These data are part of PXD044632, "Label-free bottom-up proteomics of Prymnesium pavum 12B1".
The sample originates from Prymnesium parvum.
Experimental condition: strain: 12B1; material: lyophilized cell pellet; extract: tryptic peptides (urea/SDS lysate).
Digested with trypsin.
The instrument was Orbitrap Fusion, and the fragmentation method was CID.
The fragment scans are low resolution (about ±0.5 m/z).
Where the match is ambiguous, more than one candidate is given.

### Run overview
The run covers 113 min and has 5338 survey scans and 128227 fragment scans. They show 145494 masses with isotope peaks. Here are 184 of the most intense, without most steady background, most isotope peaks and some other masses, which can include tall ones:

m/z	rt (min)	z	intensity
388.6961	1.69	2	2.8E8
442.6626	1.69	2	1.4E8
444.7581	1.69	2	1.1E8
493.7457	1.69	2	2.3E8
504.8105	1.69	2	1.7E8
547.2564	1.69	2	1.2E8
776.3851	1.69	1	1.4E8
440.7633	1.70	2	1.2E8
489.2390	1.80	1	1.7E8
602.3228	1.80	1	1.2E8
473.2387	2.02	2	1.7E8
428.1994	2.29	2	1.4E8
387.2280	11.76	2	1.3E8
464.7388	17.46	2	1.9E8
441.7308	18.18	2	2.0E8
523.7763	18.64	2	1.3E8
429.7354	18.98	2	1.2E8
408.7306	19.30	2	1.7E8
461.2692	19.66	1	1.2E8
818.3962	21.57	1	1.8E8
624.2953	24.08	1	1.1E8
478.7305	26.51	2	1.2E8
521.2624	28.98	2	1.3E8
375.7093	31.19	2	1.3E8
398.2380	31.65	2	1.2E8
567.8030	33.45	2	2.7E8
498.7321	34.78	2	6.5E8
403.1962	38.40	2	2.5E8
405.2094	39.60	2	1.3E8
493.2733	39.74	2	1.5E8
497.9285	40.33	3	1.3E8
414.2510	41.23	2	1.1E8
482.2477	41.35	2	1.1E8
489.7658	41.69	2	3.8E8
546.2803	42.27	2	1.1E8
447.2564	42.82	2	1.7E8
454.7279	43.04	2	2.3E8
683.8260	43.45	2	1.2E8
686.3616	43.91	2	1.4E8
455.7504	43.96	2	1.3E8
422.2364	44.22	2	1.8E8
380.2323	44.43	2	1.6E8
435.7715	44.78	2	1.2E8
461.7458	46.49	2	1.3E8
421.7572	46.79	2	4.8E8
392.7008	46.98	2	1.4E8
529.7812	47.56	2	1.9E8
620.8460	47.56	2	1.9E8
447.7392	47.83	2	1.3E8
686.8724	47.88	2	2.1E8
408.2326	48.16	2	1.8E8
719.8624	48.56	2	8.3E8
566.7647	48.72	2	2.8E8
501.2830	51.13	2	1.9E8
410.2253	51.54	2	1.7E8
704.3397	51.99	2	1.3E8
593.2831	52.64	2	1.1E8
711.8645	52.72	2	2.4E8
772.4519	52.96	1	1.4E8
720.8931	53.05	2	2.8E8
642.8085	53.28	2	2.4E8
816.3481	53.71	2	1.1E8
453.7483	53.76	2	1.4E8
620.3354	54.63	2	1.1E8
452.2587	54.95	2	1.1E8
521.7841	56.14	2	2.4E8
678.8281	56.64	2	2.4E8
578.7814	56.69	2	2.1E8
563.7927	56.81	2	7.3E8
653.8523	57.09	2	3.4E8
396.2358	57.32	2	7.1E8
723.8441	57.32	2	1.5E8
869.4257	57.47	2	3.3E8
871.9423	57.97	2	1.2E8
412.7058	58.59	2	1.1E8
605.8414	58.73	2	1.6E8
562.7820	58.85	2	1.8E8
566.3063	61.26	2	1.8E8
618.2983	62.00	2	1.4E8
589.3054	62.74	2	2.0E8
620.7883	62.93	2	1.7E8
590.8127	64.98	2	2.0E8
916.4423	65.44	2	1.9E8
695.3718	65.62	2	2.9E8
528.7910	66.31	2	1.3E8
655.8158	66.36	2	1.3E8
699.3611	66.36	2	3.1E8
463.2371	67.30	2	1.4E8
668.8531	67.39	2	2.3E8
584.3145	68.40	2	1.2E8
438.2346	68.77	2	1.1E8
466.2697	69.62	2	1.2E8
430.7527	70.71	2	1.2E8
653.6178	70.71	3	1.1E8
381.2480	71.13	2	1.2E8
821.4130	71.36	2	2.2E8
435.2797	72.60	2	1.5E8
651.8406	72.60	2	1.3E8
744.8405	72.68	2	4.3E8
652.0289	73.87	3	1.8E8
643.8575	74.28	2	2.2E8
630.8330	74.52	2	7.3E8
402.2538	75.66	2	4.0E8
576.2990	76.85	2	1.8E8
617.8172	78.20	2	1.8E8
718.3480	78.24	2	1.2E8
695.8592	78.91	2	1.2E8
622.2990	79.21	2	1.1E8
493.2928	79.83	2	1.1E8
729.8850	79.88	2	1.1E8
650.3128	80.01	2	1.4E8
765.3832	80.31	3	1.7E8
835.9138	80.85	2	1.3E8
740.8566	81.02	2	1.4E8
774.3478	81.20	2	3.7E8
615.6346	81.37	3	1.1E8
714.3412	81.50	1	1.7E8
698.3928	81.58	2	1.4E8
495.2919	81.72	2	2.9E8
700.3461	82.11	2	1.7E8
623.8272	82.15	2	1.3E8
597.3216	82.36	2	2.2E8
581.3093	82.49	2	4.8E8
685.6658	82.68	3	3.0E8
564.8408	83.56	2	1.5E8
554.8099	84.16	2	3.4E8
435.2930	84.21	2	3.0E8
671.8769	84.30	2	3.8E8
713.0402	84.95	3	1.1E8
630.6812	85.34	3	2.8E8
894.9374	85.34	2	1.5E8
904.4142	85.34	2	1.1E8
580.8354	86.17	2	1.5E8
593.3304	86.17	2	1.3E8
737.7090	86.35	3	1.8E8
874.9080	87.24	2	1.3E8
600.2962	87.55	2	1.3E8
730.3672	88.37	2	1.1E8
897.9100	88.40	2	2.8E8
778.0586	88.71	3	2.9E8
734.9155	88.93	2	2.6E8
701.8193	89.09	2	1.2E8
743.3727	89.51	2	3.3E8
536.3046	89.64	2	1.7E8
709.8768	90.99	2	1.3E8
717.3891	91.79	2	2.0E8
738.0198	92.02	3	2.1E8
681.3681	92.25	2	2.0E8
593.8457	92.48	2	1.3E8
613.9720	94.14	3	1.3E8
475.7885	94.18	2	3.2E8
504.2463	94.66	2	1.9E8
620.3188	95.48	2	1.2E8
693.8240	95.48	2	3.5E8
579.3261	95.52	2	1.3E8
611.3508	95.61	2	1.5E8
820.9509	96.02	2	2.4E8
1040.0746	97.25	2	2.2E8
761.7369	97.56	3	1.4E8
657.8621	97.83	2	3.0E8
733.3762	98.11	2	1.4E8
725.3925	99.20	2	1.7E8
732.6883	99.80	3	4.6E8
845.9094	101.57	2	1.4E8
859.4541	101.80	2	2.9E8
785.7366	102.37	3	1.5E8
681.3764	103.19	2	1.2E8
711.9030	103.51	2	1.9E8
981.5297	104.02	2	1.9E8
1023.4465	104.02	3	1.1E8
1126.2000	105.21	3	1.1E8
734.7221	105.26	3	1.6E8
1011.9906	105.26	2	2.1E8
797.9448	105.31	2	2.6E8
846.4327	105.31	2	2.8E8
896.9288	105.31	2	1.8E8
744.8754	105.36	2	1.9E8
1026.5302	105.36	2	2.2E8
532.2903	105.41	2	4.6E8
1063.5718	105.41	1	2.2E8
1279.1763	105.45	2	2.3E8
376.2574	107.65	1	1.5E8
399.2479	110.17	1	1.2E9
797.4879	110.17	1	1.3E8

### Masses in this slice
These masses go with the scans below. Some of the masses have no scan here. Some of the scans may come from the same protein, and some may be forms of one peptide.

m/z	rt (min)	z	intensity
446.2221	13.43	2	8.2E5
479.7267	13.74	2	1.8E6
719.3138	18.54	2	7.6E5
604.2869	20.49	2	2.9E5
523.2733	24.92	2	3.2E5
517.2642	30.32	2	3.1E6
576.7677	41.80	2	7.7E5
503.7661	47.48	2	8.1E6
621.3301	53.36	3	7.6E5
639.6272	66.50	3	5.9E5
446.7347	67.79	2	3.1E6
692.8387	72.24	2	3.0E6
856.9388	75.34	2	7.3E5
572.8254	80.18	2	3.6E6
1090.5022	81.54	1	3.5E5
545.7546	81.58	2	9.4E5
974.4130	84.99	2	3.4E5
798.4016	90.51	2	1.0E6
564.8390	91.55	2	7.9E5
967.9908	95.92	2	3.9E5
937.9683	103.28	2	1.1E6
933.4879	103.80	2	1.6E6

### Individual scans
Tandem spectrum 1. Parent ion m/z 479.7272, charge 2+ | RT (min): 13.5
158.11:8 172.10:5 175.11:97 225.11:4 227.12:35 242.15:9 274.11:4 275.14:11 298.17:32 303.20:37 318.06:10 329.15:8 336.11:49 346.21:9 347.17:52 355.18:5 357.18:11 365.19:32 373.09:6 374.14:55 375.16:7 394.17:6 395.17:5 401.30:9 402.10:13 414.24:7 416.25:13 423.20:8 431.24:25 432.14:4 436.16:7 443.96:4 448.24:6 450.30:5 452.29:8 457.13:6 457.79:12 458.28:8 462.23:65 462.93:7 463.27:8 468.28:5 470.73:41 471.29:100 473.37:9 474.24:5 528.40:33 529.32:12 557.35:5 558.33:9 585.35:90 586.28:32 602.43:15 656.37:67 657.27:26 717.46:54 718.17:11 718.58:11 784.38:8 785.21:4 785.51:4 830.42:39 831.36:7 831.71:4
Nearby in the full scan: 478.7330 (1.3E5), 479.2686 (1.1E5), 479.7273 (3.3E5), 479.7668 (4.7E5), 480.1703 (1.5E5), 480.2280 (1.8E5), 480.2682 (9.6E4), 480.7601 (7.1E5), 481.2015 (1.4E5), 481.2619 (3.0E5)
Peak annotations: y1 = 175.11, y3 = 303.20, y5 = 528.40, y6 = 585.35, y7 = 656.37, y9²⁺ = 423.20, b3 = 172.10, b5 = 374.14, b10 = 784.38, y1-NH3 = 158.11, a4 = 275.14, a5 = 346.21, y4 or b6 = 431.24, precursor-H2O²⁺ = 470.73, b5 iso1 = 375.16, y5 iso1 = 529.32, y6 iso1 = 586.28, y7 iso1 = 657.27, b10 iso1 = 785.21
Candidates:
- GGGMAGPQGAR: near certain
Source protein: RRM domain-containing protein (AB1Y20_008640, A0AB34IS36)

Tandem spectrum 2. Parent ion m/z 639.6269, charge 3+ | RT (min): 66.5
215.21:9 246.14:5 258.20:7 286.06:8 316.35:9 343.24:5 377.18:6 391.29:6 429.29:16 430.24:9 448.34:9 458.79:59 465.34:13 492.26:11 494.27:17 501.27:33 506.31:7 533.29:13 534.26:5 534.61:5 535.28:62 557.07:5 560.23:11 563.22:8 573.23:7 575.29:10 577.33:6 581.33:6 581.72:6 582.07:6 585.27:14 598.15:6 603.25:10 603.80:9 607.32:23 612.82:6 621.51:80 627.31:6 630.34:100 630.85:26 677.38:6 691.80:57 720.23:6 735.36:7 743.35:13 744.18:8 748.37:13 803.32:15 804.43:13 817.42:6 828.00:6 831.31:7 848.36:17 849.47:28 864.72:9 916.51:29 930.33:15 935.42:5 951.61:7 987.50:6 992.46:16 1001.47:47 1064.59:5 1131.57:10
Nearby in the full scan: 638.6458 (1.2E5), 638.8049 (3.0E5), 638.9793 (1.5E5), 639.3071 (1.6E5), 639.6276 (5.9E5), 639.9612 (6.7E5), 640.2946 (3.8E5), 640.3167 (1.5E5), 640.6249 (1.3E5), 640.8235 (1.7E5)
Peak annotations: y3 = 377.18, y4 = 448.34, y5 = 535.28, y7 = 748.37, y9 = 916.51, y9²⁺ = 458.79, y10 = 987.50, b5²⁺ = 316.35, b7 = 831.31, b8 = 930.33, b9 = 1001.47, b9²⁺ = 501.27, b11²⁺ = 585.27, b13²⁺ = 691.80, b14²⁺ = 735.36, b9-H2O²⁺ = 492.26, a5 = 603.25, a7 = 803.32, y10²⁺ or b4 = 494.27
Candidates:
- DSMC(cam)HTVVAPANVSAAMR: near certain
Source protein: phosphoribosylaminoimidazole carboxylase (AB1Y20_005182, A0AB34J549)

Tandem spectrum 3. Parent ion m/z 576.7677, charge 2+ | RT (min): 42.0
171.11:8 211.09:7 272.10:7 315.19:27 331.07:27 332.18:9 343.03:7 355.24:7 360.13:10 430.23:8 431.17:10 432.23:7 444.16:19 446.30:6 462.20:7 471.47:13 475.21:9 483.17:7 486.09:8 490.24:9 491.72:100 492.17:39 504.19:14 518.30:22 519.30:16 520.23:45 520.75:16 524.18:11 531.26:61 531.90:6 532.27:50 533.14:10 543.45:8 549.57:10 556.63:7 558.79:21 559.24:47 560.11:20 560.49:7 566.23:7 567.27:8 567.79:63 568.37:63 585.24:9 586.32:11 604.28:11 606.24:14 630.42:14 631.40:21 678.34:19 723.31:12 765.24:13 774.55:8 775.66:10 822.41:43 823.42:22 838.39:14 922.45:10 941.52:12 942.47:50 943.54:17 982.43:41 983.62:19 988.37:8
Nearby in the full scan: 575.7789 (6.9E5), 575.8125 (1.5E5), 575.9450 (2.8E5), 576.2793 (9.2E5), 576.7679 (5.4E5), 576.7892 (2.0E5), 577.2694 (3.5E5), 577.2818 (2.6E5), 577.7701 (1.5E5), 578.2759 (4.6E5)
Peak annotations: y3 = 315.19, y4 = 430.23, y5 = 531.26, y6 = 678.34, y7 = 765.24, y8 = 822.41, y9 = 982.43, y9²⁺ = 491.72, b2 = 171.11, b3 = 331.07, b5 = 475.21, b7 = 723.31, b8 = 838.39, b6-H2O = 604.28, b10-H2O = 988.37, a4 = 360.13, precursor-H2O²⁺ = 567.79, y8 iso1 = 823.42, y9 iso1 = 983.62
Candidates:
- AVC(cam)GSFTDPAK: near certain
Source protein: phosphoribosylaminoimidazole carboxylase (AB1Y20_005182, A0AB34J549)

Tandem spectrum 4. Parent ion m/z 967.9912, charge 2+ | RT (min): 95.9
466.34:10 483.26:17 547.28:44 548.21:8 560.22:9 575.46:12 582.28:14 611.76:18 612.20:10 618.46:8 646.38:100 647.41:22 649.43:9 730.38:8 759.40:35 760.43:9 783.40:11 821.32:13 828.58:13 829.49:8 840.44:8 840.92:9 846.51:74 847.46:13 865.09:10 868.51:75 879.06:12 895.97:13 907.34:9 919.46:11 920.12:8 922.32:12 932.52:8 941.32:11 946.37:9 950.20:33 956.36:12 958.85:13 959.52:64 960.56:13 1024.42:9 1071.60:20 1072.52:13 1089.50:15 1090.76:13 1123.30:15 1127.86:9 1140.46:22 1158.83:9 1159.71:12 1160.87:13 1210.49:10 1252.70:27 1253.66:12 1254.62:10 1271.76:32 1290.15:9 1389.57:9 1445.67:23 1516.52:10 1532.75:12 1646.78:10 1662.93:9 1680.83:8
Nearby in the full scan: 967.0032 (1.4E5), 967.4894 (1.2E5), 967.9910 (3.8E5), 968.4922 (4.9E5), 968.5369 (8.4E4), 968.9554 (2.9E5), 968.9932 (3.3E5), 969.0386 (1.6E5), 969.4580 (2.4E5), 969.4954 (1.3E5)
Peak annotations: y5 = 646.38, y6 = 759.40, y7 = 846.51, y10 = 1159.71, y13 = 1445.67, y14 = 1532.75, b11 = 1089.50, b11-H2O = 1071.60, b16-NH3 = 1646.78, y4 or b6 = 547.28, precursor-H2O²⁺ = 958.85, y5 iso1 = 647.41, y6 iso1 = 760.43, y7 iso1 = 847.46
Candidates:
- TSTLSGNDSLLSIVQM(ox)PR: near certain
Source protein: phosphoribosylaminoimidazole carboxylase (AB1Y20_005182, A0AB34J549)

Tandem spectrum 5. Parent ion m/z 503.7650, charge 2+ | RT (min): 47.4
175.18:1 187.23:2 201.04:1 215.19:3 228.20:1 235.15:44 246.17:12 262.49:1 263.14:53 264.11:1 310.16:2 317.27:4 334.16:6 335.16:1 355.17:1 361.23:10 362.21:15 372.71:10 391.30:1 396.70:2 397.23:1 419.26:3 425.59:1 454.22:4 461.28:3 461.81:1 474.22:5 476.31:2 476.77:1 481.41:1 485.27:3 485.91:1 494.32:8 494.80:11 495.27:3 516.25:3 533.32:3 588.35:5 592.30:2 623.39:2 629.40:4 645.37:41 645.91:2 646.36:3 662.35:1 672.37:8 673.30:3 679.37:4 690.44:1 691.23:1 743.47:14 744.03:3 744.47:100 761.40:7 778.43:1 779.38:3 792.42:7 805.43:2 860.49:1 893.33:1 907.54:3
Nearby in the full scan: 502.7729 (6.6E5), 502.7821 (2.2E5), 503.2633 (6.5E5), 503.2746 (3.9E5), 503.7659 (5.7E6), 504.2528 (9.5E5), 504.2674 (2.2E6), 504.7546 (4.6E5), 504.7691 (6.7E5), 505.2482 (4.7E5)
Peak annotations: y2 = 246.17, y3 = 361.23, y4 = 474.22, y5 = 588.35, y6 = 645.37, y7 = 744.47, y7²⁺ = 372.71, y8 = 907.54, y8²⁺ = 454.22, b2 = 263.14, b3 = 362.21, b4 = 419.26, b5 = 533.32, b6 = 646.36, b7 = 761.40, b5-NH3 = 516.25, b6-NH3 = 629.40, b7-H2O = 743.47, a2 = 235.15, a3 = 334.16, precursor-H2O²⁺ = 494.80
Candidates:
- VYVGNLDAR: near certain
Source protein: RRM domain-containing protein (AB1Y20_008640, A0AB34IS36)

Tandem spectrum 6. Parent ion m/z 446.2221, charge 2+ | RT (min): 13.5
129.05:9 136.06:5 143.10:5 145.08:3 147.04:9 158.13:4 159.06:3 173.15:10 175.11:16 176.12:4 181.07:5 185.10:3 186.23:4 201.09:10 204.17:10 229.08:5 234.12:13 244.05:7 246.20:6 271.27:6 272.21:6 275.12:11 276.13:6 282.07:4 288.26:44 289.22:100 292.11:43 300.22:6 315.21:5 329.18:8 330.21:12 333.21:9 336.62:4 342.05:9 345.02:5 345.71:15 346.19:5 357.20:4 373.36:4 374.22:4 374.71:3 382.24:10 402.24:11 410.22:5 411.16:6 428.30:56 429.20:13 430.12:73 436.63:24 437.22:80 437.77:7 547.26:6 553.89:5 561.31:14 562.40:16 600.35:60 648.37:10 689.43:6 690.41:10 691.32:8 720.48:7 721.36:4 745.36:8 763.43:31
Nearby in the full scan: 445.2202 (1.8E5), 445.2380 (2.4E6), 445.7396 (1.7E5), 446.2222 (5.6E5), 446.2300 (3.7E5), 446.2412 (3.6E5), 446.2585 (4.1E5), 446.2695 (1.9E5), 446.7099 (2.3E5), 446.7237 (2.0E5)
Peak annotations: y1 = 147.04, y3 = 333.21, y5 = 547.26, y6 = 648.37, y7 = 763.43, y7²⁺ = 382.24, b2 = 129.05, b3 = 244.05, b4 = 345.02, y3-H2O = 315.21, precursor-H2O²⁺ = 437.22
Candidates:
- GADTTIGEK: very likely
Source protein: Ankyrin repeat domain-containing protein (AB1Y20_021167, A0AB34JKT0)

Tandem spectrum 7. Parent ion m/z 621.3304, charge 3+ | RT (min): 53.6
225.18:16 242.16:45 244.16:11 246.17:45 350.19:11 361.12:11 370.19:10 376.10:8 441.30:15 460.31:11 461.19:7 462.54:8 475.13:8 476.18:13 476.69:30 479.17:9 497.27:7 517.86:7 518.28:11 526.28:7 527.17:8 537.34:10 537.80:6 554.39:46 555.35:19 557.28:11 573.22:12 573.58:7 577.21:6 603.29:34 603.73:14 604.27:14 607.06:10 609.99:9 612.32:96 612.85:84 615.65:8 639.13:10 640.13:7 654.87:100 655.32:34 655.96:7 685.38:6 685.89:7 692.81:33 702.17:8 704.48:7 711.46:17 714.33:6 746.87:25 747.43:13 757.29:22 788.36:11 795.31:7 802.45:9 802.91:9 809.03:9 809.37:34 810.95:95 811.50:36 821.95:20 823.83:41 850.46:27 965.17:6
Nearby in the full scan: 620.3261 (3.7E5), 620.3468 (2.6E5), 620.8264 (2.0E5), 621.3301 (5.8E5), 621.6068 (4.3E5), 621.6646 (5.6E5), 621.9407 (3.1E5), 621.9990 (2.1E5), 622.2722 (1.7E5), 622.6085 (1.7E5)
Peak annotations: y2 = 246.17, y8 = 788.36, y13²⁺ = 654.87, y14²⁺ = 711.46, y15²⁺ = 746.87, y16²⁺ = 810.95, b2 = 242.16, b3 = 370.19, b4 = 441.30, b5 = 554.39, b10²⁺ = 537.80, b16²⁺ = 809.37, b2-NH3 = 225.18, b5-NH3 = 537.34, precursor-H2O³⁺ = 615.65, b5 iso1 = 555.35
Candidates:
- LQQALPGRPLPDDASGAR: very likely
Source protein: Insulysin (AB1Y20_004776, A0AB34IX52)

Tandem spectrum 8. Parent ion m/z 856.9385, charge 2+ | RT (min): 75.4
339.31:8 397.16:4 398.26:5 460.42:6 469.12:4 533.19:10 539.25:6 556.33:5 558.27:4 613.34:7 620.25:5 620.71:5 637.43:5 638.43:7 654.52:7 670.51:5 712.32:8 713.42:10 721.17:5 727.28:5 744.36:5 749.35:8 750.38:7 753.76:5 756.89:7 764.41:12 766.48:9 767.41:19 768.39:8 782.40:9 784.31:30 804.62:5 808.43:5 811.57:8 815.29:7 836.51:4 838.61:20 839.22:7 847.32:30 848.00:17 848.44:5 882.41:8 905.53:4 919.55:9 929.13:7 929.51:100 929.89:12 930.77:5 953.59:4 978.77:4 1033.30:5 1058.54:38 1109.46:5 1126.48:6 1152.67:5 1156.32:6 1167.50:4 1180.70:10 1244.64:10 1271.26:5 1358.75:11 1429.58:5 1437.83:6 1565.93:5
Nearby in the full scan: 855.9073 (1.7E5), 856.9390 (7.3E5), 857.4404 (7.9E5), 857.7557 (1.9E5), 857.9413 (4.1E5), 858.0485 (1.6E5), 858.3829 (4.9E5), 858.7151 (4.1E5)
Peak annotations: y4 = 533.19, y8 = 929.51, y9 = 1058.54, y11 = 1244.64, y12 = 1358.75, y13 = 1429.58, b5 = 469.12, b6 = 556.33, b8 = 784.31, b12 = 1180.70, b14 = 1437.83, b6-NH3 = 539.25, b7-H2O = 637.43, b7-NH3 = 638.43, b8-H2O = 766.48, b8-NH3 = 767.41, a12 = 1152.67, precursor-H2O²⁺ = 848.00, b8-NH3 iso1 = 768.39
Candidates:
- LGLANSVEPGLEEQTR: near certain
Source protein: Insulysin (AB1Y20_004776, A0AB34IX52)

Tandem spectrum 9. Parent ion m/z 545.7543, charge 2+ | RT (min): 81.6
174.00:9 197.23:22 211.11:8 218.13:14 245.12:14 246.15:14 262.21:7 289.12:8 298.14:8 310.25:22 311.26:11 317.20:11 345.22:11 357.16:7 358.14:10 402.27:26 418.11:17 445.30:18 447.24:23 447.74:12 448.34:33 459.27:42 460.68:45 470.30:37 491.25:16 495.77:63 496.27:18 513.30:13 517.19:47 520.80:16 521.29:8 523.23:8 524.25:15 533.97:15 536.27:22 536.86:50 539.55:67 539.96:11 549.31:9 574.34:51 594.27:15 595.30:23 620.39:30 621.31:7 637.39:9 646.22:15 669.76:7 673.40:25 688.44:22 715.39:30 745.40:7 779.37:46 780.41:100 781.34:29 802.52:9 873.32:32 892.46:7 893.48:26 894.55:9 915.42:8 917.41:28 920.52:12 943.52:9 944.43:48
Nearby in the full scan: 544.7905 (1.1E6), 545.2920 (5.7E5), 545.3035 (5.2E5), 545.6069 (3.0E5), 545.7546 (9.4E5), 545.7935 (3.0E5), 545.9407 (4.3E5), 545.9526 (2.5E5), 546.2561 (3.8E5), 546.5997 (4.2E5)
Peak annotations: y2 = 218.13, y3 = 317.20, y4 = 445.30, y5 = 574.34, y6 = 673.40, y7 = 802.52, y8 = 917.41, y8²⁺ = 459.27, b1 = 174.00, b2 = 289.12, b3 = 418.11, b4 = 517.19, b5 = 646.22, b7 = 873.32, b8 = 944.43, precursor-H2O²⁺ = 536.86
Candidates:
- (ac)-MDEVEQVAK: near certain
Source protein: phosphoribosylaminoimidazole carboxylase (AB1Y20_005182, A0AB34J549)

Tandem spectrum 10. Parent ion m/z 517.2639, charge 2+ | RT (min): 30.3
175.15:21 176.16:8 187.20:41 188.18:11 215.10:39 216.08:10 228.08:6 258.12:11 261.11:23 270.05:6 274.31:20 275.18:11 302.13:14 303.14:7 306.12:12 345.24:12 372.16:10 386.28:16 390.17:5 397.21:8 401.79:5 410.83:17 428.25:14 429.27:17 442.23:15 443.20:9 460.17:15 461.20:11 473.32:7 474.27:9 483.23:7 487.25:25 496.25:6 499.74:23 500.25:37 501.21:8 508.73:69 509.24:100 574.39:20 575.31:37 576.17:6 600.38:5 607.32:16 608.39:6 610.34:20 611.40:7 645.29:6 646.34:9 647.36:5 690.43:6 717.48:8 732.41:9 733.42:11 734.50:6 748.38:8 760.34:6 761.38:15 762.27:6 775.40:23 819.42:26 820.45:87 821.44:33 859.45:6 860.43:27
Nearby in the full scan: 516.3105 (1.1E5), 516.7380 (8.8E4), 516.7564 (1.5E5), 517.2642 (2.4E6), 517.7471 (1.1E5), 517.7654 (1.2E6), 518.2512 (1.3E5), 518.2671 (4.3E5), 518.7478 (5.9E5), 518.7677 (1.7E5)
Peak annotations: y1 = 175.15, y2 = 274.31, y3 = 345.24, y4 = 473.32, y5 = 574.39, y6 = 645.29, y7 = 732.41, y8 = 819.42, b2 = 215.10, b3 = 302.13, b5 = 460.17, b8 = 760.34, b9 = 859.45, b5-H2O = 442.23, a2 = 187.20, precursor-H2O²⁺ = 508.73, precursor-NH3²⁺ = 509.24
Candidates:
- DVSSATQAVR: near certain
Source protein: RRM domain-containing protein (AB1Y20_010850, A0AB34ISK9)

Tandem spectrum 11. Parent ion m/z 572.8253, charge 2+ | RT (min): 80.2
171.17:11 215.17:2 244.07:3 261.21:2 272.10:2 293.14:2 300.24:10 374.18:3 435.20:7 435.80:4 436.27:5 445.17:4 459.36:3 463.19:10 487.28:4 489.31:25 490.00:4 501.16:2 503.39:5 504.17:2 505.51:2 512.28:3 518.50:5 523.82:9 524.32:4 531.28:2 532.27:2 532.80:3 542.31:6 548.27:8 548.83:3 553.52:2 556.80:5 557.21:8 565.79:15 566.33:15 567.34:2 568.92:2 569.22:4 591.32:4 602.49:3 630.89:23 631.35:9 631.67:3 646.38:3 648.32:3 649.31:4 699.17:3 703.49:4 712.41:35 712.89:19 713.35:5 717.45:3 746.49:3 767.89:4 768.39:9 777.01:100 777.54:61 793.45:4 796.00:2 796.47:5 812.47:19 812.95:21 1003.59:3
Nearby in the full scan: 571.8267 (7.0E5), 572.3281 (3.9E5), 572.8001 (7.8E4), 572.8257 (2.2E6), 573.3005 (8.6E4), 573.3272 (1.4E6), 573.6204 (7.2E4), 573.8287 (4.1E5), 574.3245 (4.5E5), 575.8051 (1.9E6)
Peak annotations: no ion series assigned
Candidates: none found

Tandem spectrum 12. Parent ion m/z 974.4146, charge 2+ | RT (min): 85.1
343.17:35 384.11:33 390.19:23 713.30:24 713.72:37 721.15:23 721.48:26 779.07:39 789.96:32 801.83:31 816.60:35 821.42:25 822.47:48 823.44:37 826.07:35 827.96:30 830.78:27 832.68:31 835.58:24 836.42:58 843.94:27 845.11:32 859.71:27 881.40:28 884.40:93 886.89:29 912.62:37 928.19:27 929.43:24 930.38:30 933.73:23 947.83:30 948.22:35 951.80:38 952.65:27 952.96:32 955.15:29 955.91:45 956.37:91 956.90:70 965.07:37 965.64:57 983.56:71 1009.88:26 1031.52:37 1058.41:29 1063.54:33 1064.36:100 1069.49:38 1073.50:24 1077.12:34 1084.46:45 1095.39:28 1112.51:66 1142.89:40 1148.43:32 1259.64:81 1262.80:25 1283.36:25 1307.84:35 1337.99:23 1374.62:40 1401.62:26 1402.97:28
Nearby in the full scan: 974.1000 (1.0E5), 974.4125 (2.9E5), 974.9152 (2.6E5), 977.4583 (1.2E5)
Peak annotations: y6 = 721.48, y7 = 884.40, y8 = 983.56, y9 = 1112.51, y10 = 1259.64, y11 = 1374.62, b7 = 836.42, b9 = 1064.36, precursor-H2O²⁺ = 965.64
Candidates:
- IESDEDFEVYNTAMER: very likely
Source protein: Uncharacterized protein (AB1Y20_009984, A0AB34K6Y4)

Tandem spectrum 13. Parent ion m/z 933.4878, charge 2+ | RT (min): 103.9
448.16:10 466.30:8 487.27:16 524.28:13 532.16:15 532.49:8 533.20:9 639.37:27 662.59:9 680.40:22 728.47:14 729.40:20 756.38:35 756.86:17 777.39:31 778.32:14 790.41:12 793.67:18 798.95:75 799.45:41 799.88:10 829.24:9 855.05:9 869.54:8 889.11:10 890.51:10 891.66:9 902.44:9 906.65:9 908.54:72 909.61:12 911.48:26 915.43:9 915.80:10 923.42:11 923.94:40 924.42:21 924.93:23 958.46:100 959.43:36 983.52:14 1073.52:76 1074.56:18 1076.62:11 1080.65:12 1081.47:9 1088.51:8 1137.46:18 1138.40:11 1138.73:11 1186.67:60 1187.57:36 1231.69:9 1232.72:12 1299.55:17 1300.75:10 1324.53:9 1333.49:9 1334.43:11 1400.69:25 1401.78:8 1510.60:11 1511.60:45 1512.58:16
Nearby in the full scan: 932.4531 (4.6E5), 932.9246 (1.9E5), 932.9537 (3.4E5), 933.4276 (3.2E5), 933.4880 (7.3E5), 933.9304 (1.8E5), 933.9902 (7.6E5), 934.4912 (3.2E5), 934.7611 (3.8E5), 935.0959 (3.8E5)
Peak annotations: y5 = 487.27, y8 = 790.41, y10 = 958.46, y11 = 1073.52, y12 = 1186.67, y13 = 1299.55, y14 = 1400.69, y16²⁺ = 798.95, b5 = 466.30, b7 = 680.40, b8 = 793.67, b9 = 908.54, b11 = 1076.62, b9-H2O = 890.51, precursor-H2O²⁺ = 924.42, b9 iso1 = 909.61, y10 iso1 = 959.43, y11 iso1 = 1074.56, y12 iso1 = 1187.57, y14 iso1 = 1401.78
Candidates:
- LGVPVTILDPAGMDSPAGR: very likely
Source protein: phosphoribosylaminoimidazole carboxylase (AB1Y20_005182, A0AB34J549)

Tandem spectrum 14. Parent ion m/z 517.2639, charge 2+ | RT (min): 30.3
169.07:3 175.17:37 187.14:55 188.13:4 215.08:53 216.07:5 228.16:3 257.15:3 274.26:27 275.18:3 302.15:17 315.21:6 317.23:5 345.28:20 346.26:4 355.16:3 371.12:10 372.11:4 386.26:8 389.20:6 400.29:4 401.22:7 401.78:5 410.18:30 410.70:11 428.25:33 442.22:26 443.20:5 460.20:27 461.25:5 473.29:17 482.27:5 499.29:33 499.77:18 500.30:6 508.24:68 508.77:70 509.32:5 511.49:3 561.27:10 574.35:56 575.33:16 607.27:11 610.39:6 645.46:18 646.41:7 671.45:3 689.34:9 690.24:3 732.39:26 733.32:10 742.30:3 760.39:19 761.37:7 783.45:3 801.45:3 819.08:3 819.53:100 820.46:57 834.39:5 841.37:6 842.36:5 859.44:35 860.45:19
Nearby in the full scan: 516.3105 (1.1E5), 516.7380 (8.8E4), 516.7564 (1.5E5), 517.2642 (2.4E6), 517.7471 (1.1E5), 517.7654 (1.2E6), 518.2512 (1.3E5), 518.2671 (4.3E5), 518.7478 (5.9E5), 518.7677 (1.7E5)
The same precursor as scan 10 and at about the same time. Recurring here: scan 10's y1, y2, y3, y4, y5, y6, y7 and y8.
Peak annotations: y1 = 175.17, y2 = 274.26, y3 = 345.28, y4 = 473.29, y5 = 574.35, y6 = 645.46, y7 = 732.39, y8 = 819.53, y8²⁺ = 410.18, b2 = 215.08, b3 = 302.15, b4 = 389.20, b5 = 460.20, b6 = 561.27, b7 = 689.34, b8 = 760.39, b9 = 859.44, y2-NH3 = 257.15, y8-H2O = 801.45, b4-H2O = 371.12, b5-H2O = 442.22, b8-H2O = 742.30, b9-H2O = 841.37, a2 = 187.14, precursor-H2O²⁺ = 508.24, b5-H2O iso1 = 443.20, b5 iso1 = 461.25, y5 iso1 = 575.33, y6 iso1 = 646.41, b7 iso1 = 690.24, y7 iso1 = 733.32, b8 iso1 = 761.37, y8 iso1 = 820.46, b9 iso1 = 860.45
Candidates:
- DVSSATQAVR: near certain
Source protein: RRM domain-containing protein (AB1Y20_010850, A0AB34ISK9)

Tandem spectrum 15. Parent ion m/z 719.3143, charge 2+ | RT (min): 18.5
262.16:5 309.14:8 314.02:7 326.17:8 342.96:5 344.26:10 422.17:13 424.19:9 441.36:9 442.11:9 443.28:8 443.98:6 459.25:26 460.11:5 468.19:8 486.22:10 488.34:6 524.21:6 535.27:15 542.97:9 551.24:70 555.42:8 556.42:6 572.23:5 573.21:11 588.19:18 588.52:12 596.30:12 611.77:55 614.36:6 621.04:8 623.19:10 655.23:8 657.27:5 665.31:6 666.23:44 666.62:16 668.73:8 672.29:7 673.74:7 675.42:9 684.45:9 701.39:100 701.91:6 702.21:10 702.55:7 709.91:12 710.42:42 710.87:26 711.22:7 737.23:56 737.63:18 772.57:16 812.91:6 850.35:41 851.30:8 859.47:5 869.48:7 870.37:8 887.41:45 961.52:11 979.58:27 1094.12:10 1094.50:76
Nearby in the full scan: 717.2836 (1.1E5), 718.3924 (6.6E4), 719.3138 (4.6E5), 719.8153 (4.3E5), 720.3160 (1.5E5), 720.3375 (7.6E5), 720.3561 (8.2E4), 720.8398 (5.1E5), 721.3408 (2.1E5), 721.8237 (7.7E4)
Peak annotations: y2 = 262.16, y3 = 422.17, y4 = 551.24, y5 = 666.23, y6 = 737.23, y7 = 850.35, y8 = 979.58, y9 = 1094.50, y10²⁺ = 611.77, y11²⁺ = 668.73, b3 = 344.26, b4 = 459.25, b5 = 588.19, b6 = 701.39, b7 = 772.57, b8 = 887.41, y8-H2O = 961.52, b3-H2O = 326.17, b4-H2O = 441.36, b4-NH3 = 442.11, b6-NH3 = 684.45, b8-H2O = 869.48, b8-NH3 = 870.37, a8 = 859.47, precursor-H2O²⁺ = 710.42, b4 iso1 = 460.11, y7 iso1 = 851.30
Candidates:
- TNKDELADEC(cam)SR: near certain
Source protein: RRM domain-containing protein (AB1Y20_008640, A0AB34IS36)

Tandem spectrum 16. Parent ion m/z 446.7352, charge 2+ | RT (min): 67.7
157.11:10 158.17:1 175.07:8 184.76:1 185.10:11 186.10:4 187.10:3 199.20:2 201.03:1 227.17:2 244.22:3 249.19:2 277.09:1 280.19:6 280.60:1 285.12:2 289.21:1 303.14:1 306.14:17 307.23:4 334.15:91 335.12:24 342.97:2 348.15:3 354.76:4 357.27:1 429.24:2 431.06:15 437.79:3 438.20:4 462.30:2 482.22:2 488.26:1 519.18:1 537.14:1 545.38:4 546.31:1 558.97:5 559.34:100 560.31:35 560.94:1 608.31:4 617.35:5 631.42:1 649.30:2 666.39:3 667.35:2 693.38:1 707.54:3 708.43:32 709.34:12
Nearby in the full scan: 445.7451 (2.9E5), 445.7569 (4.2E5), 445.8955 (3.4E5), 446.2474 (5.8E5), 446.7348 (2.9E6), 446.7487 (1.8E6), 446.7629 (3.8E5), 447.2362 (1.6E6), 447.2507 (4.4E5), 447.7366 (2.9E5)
Peak annotations: no ion series assigned
Candidates: unknown

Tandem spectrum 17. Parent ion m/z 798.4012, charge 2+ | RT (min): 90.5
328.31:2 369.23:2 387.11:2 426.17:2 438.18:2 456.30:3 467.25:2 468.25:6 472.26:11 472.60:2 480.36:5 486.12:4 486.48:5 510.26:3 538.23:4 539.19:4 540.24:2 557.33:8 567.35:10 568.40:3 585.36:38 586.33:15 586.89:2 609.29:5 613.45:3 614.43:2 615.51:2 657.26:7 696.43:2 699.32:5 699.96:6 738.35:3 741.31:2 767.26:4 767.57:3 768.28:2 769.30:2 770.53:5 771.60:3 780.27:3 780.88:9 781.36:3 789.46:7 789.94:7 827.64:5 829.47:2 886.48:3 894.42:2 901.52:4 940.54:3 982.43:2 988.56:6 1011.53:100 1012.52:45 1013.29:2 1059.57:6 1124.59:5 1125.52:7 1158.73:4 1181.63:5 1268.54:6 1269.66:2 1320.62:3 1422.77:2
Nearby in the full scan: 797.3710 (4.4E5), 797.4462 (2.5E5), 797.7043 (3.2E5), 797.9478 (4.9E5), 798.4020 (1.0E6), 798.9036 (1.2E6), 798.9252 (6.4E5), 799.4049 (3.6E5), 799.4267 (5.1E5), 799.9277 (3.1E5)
Peak annotations: y4 = 480.36, y5 = 609.29, y9 = 1011.53, y10 = 1124.59, y11 = 1181.63, y13²⁺ = 699.32, b3 = 328.31, b5 = 472.26, b6 = 585.36, b8 = 829.47, b9 = 886.48, b13 = 1320.62, b6-H2O = 567.35, a6 = 557.33, precursor-H2O²⁺ = 789.46, b6-H2O iso1 = 568.40, b6 iso1 = 586.33, y9 iso1 = 1012.52
Candidates:
- VVESGLPFGTEGFTR: near certain
Source protein: SAM-dependent MTase RsmB/NOP-type domain-containing protein (AB1Y20_020699, A0AB34JXY7)

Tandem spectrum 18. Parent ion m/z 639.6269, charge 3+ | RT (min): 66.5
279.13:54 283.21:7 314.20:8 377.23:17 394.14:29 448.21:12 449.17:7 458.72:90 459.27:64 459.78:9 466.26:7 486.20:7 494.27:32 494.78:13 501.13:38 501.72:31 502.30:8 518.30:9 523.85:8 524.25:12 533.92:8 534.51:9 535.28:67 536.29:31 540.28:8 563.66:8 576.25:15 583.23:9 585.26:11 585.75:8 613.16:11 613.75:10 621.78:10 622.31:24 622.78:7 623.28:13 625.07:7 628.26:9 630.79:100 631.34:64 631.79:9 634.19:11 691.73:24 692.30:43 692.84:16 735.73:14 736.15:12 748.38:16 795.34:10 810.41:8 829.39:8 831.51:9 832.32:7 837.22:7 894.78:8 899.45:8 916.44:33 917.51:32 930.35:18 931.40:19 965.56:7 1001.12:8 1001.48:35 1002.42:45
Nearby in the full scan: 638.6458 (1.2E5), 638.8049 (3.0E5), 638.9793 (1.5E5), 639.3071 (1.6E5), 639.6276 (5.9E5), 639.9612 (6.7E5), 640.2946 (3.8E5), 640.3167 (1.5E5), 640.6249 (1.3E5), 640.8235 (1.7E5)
The same precursor as scan 2 and at about the same time. Recurring here: that scan's b11²⁺, b13²⁺, y3, y4, y5, y7, y9 and y9²⁺.
Peak annotations: y3 = 377.23, y4 = 448.21, y5 = 535.28, y7 = 748.38, y9 = 916.44, y9²⁺ = 458.72, y10²⁺ = 494.27, b5 = 631.34, b8 = 930.35, b9 = 1001.48, b9²⁺ = 501.13, b11²⁺ = 585.26, b13²⁺ = 692.30, y5-NH3 = 518.30, y9-NH3 = 899.45, b5-H2O = 613.16, b11-H2O²⁺ = 576.25, y5 iso1 = 536.29
Candidates:
- DSMC(cam)HTVVAPANVSAAMR: near certain
Source protein: phosphoribosylaminoimidazole carboxylase (AB1Y20_005182, A0AB34J549)

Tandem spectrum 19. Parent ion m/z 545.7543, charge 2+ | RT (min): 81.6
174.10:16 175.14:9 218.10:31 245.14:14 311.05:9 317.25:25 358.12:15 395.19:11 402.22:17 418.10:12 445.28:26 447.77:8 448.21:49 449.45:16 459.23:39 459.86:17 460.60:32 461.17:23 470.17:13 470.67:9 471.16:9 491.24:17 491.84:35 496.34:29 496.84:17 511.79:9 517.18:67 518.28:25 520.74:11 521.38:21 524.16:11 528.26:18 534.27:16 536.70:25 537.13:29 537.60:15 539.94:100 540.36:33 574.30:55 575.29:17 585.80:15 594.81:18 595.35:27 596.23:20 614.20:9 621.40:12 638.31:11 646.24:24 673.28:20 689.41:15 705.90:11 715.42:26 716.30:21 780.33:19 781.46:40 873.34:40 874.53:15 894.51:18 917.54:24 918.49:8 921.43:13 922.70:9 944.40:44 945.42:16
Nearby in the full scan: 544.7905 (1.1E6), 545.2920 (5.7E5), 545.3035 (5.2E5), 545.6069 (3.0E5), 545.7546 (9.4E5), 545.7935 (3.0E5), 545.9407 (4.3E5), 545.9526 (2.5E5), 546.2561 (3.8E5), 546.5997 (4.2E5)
The same precursor as scan 9 and at about the same time. Recurring here: scan 9's b8, y2, y3, y4, y5, y6, y8 and y8²⁺.
Peak annotations: y2 = 218.10, y3 = 317.25, y4 = 445.28, y5 = 574.30, y6 = 673.28, y8 = 917.54, y8²⁺ = 459.23, b1 = 174.10, b3 = 418.10, b4 = 517.18, b5 = 646.24, b7 = 873.34, b8 = 944.40, precursor-H2O²⁺ = 536.70, b4 iso1 = 518.28, y5 iso1 = 575.29, b7 iso1 = 874.53, y8 iso1 = 918.49, b8 iso1 = 945.42
Candidates:
- (ac)-MDEVEQVAK: near certain
Source protein: phosphoribosylaminoimidazole carboxylase (AB1Y20_005182, A0AB34J549)

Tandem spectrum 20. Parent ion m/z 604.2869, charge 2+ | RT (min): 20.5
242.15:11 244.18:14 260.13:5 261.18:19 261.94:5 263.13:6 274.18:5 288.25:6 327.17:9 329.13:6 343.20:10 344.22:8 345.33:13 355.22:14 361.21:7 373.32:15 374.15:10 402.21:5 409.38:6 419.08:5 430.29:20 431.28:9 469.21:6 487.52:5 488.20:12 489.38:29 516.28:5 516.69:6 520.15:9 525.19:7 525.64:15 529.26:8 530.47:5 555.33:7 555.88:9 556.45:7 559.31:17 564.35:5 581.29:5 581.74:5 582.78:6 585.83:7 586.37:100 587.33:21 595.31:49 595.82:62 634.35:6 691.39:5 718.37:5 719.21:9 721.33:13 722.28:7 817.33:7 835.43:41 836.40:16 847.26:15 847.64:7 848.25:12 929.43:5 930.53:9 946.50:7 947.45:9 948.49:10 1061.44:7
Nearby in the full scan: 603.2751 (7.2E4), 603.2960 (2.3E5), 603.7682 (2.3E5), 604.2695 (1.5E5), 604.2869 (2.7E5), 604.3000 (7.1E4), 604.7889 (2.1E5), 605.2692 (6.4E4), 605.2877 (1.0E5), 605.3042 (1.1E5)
Peak annotations: y2 = 261.18, y4 = 520.15, y5 = 634.35, y6 = 721.33, y6²⁺ = 361.21, y7 = 835.43, y8 = 948.49, b3 = 260.13, b4 = 373.32, b9 = 947.45, b10 = 1061.44, y2-NH3 = 244.18, y3-NH3 = 343.20, y7-H2O = 817.33, b3-H2O = 242.15, b4-H2O = 355.22, b5-H2O = 469.21, b9-H2O = 929.43, a4 = 345.33, y8-H2O or b9-NH3 = 930.53, precursor-H2O²⁺ = 595.31, y6 iso1 = 722.28, y7 iso1 = 836.40
Candidates:
- GTTINSNC(cam)VNK: near certain
Source protein: EF-hand domain-containing protein (AB1Y20_004348, A0AB34IW44)

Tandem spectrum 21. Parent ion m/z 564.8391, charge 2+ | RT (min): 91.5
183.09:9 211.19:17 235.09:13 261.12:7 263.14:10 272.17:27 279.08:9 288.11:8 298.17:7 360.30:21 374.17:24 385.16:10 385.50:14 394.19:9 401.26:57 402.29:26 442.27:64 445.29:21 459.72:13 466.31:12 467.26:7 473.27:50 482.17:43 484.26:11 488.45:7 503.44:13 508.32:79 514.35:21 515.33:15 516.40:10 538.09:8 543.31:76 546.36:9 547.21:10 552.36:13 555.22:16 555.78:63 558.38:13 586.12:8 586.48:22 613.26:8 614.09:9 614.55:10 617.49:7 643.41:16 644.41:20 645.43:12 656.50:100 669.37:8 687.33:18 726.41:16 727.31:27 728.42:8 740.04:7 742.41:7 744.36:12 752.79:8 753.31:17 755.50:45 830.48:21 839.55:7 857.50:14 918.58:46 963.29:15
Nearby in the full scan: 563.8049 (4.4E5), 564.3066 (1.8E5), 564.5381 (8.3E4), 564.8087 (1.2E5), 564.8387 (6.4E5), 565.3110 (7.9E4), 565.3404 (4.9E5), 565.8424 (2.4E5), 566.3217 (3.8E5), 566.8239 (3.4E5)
Peak annotations: y2 = 272.17, y3 = 385.16, y4 = 442.27, y5 = 543.31, y6 = 656.50, y7 = 755.50, y8 = 918.58, y8²⁺ = 459.72, y9²⁺ = 508.32, b2 = 211.19, b3 = 374.17, b4 = 473.27, b5 = 586.48, b6 = 687.33, b7 = 744.36, b8 = 857.50, b6-H2O = 669.37, b7-H2O = 726.41, b8-H2O = 839.55, a2 = 183.09, a4 = 445.29, a5 = 558.38, precursor-H2O²⁺ = 555.78
Candidates:
- LPYVLTGLPR: near certain
Source protein: Uncharacterized protein (AB1Y20_000321, A0AB34K5Z8)

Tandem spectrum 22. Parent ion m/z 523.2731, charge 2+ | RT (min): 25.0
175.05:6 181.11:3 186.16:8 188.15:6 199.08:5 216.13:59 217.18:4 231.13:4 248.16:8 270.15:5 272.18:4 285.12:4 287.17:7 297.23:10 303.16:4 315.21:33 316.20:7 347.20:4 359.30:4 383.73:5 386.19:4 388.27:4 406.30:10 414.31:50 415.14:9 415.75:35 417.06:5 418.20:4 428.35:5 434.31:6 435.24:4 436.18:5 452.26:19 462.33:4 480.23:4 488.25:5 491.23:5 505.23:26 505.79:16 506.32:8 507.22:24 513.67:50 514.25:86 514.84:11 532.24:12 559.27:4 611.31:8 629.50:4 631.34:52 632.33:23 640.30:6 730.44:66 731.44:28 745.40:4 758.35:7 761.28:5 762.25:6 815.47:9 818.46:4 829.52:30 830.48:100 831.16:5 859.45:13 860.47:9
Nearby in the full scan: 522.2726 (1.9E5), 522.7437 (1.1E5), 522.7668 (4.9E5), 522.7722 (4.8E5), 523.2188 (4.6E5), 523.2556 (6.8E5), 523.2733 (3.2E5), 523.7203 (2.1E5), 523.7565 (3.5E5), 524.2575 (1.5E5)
Peak annotations: y3 = 347.20, y4 = 418.20, y5 = 532.24, y6 = 631.34, y7 = 730.44, y8 = 829.52, b2 = 216.13, b3 = 315.21, b4 = 414.31, y8-H2O²⁺ = 406.30, b2-NH3 = 199.08, b3-H2O = 297.23, a2 = 188.15, a3 = 287.17, a4 = 386.19, precursor-H2O²⁺ = 513.67, b4 iso1 = 415.14, y6 iso1 = 632.33, y7 iso1 = 731.44
Candidates:
- NTVVVNADGR picked at isotope +1: near certain
Source protein: SAM-dependent MTase RsmB/NOP-type domain-containing protein (AB1Y20_020699, A0AB34JXY7)

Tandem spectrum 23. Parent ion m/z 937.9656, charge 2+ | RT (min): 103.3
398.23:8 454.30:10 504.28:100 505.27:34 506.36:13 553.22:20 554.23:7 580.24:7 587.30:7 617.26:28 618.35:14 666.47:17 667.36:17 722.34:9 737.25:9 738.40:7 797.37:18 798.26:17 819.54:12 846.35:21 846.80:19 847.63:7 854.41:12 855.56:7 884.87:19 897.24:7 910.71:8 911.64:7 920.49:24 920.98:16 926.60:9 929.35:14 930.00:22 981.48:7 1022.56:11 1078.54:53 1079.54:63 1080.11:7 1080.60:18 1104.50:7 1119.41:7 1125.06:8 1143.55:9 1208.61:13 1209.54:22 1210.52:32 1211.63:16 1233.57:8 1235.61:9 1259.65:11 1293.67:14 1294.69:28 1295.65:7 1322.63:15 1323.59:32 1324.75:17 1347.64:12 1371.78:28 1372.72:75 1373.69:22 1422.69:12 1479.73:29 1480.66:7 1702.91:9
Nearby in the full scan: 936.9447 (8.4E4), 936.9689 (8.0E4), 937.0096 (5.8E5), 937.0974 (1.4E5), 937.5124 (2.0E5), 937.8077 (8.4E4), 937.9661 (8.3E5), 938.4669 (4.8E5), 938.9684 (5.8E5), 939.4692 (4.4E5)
Peak annotations: y4 = 504.28, y5 = 617.26, y7 = 819.54, y10 = 1078.54, y11 = 1209.54, y12 = 1322.63, b5 = 454.30, b6 = 553.22, b7 = 666.47, b8 = 797.37, b9 = 854.41, b12 = 1143.55, b14 = 1371.78, y4 iso1 = 505.27, b6 iso1 = 554.23, y5 iso1 = 618.35, b9 iso1 = 855.56
Candidates:
- SPIVGVIMGSDSDLPTMR: near certain
Source protein: phosphoribosylaminoimidazole carboxylase (AB1Y20_005182, A0AB34J549)

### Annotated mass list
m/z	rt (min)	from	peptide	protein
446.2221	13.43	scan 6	GADTTIGEK	Ankyrin repeat domain-containing protein (A0AB34JKT0)
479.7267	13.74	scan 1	GGGMAGPQGAR	RRM domain-containing protein (A0AB34IS36)
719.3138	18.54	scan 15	TNKDELADEC(cam)SR	RRM domain-containing protein (A0AB34IS36)
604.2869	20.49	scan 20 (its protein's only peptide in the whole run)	GTTINSNC(cam)VNK	EF-hand domain-containing protein (A0AB34IW44) (rests on one peptide)
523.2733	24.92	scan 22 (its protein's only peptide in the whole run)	NTVVVNADGR picked at isotope +1	SAM-dependent MTase RsmB/NOP-type domain-containing protein (A0AB34JXY7) (rests on one peptide)
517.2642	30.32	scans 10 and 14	DVSSATQAVR	RRM domain-containing protein (A0AB34ISK9)
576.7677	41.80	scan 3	AVC(cam)GSFTDPAK	phosphoribosylaminoimidazole carboxylase (A0AB34J549)
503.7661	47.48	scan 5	VYVGNLDAR	RRM domain-containing protein (A0AB34IS36)
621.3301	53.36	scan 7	LQQALPGRPLPDDASGAR	Insulysin (A0AB34IX52)
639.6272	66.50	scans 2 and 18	DSMC(cam)HTVVAPANVSAAMR	phosphoribosylaminoimidazole carboxylase (A0AB34J549)
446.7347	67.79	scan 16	not assigned	-
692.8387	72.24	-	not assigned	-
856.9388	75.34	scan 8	LGLANSVEPGLEEQTR	Insulysin (A0AB34IX52)
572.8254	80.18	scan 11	not assigned	-
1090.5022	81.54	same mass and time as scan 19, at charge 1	(ac)-MDEVEQVAK	phosphoribosylaminoimidazole carboxylase (A0AB34J549)
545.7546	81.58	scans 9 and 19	(ac)-MDEVEQVAK	phosphoribosylaminoimidazole carboxylase (A0AB34J549)
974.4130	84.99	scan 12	IESDEDFEVYNTAMER	Uncharacterized protein (A0AB34K6Y4)
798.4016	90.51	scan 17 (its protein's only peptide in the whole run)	VVESGLPFGTEGFTR	SAM-dependent MTase RsmB/NOP-type domain-containing protein (A0AB34JXY7) (rests on one peptide)
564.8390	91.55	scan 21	LPYVLTGLPR	Uncharacterized protein (A0AB34K5Z8)
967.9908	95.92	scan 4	TSTLSGNDSLLSIVQM(ox)PR	phosphoribosylaminoimidazole carboxylase (A0AB34J549)
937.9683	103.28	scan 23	SPIVGVIMGSDSDLPTMR	phosphoribosylaminoimidazole carboxylase (A0AB34J549)
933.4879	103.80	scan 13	LGVPVTILDPAGMDSPAGR	phosphoribosylaminoimidazole carboxylase (A0AB34J549)

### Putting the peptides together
- Scans 1, 5 and 15: 3 peptides of RRM domain-containing protein (AB1Y20_008640, A0AB34IS36). These scans cover residues 76-96 and 149-159 of its 303 residues.
- Scans 2, 3, 4, 9, 13, 18, 19 and 23: 6 peptides of phosphoribosylaminoimidazole carboxylase (AB1Y20_005182, A0AB34J549). These scans cover residues 1-9, 34-52, 57-67, 231-248, 402-419 and 490-507 of its 569 residues.
- Scans 7 and 8: 2 peptides of Insulysin (AB1Y20_004776, A0AB34IX52). These scans cover residues 372-387 and 770-787 of its 1021 residues.
- Scans 17 and 22: 2 peptides of SAM-dependent MTase RsmB/NOP-type domain-containing protein (AB1Y20_020699, A0AB34JXY7). These scans cover residues 377-386 and 480-494 of its 756 residues.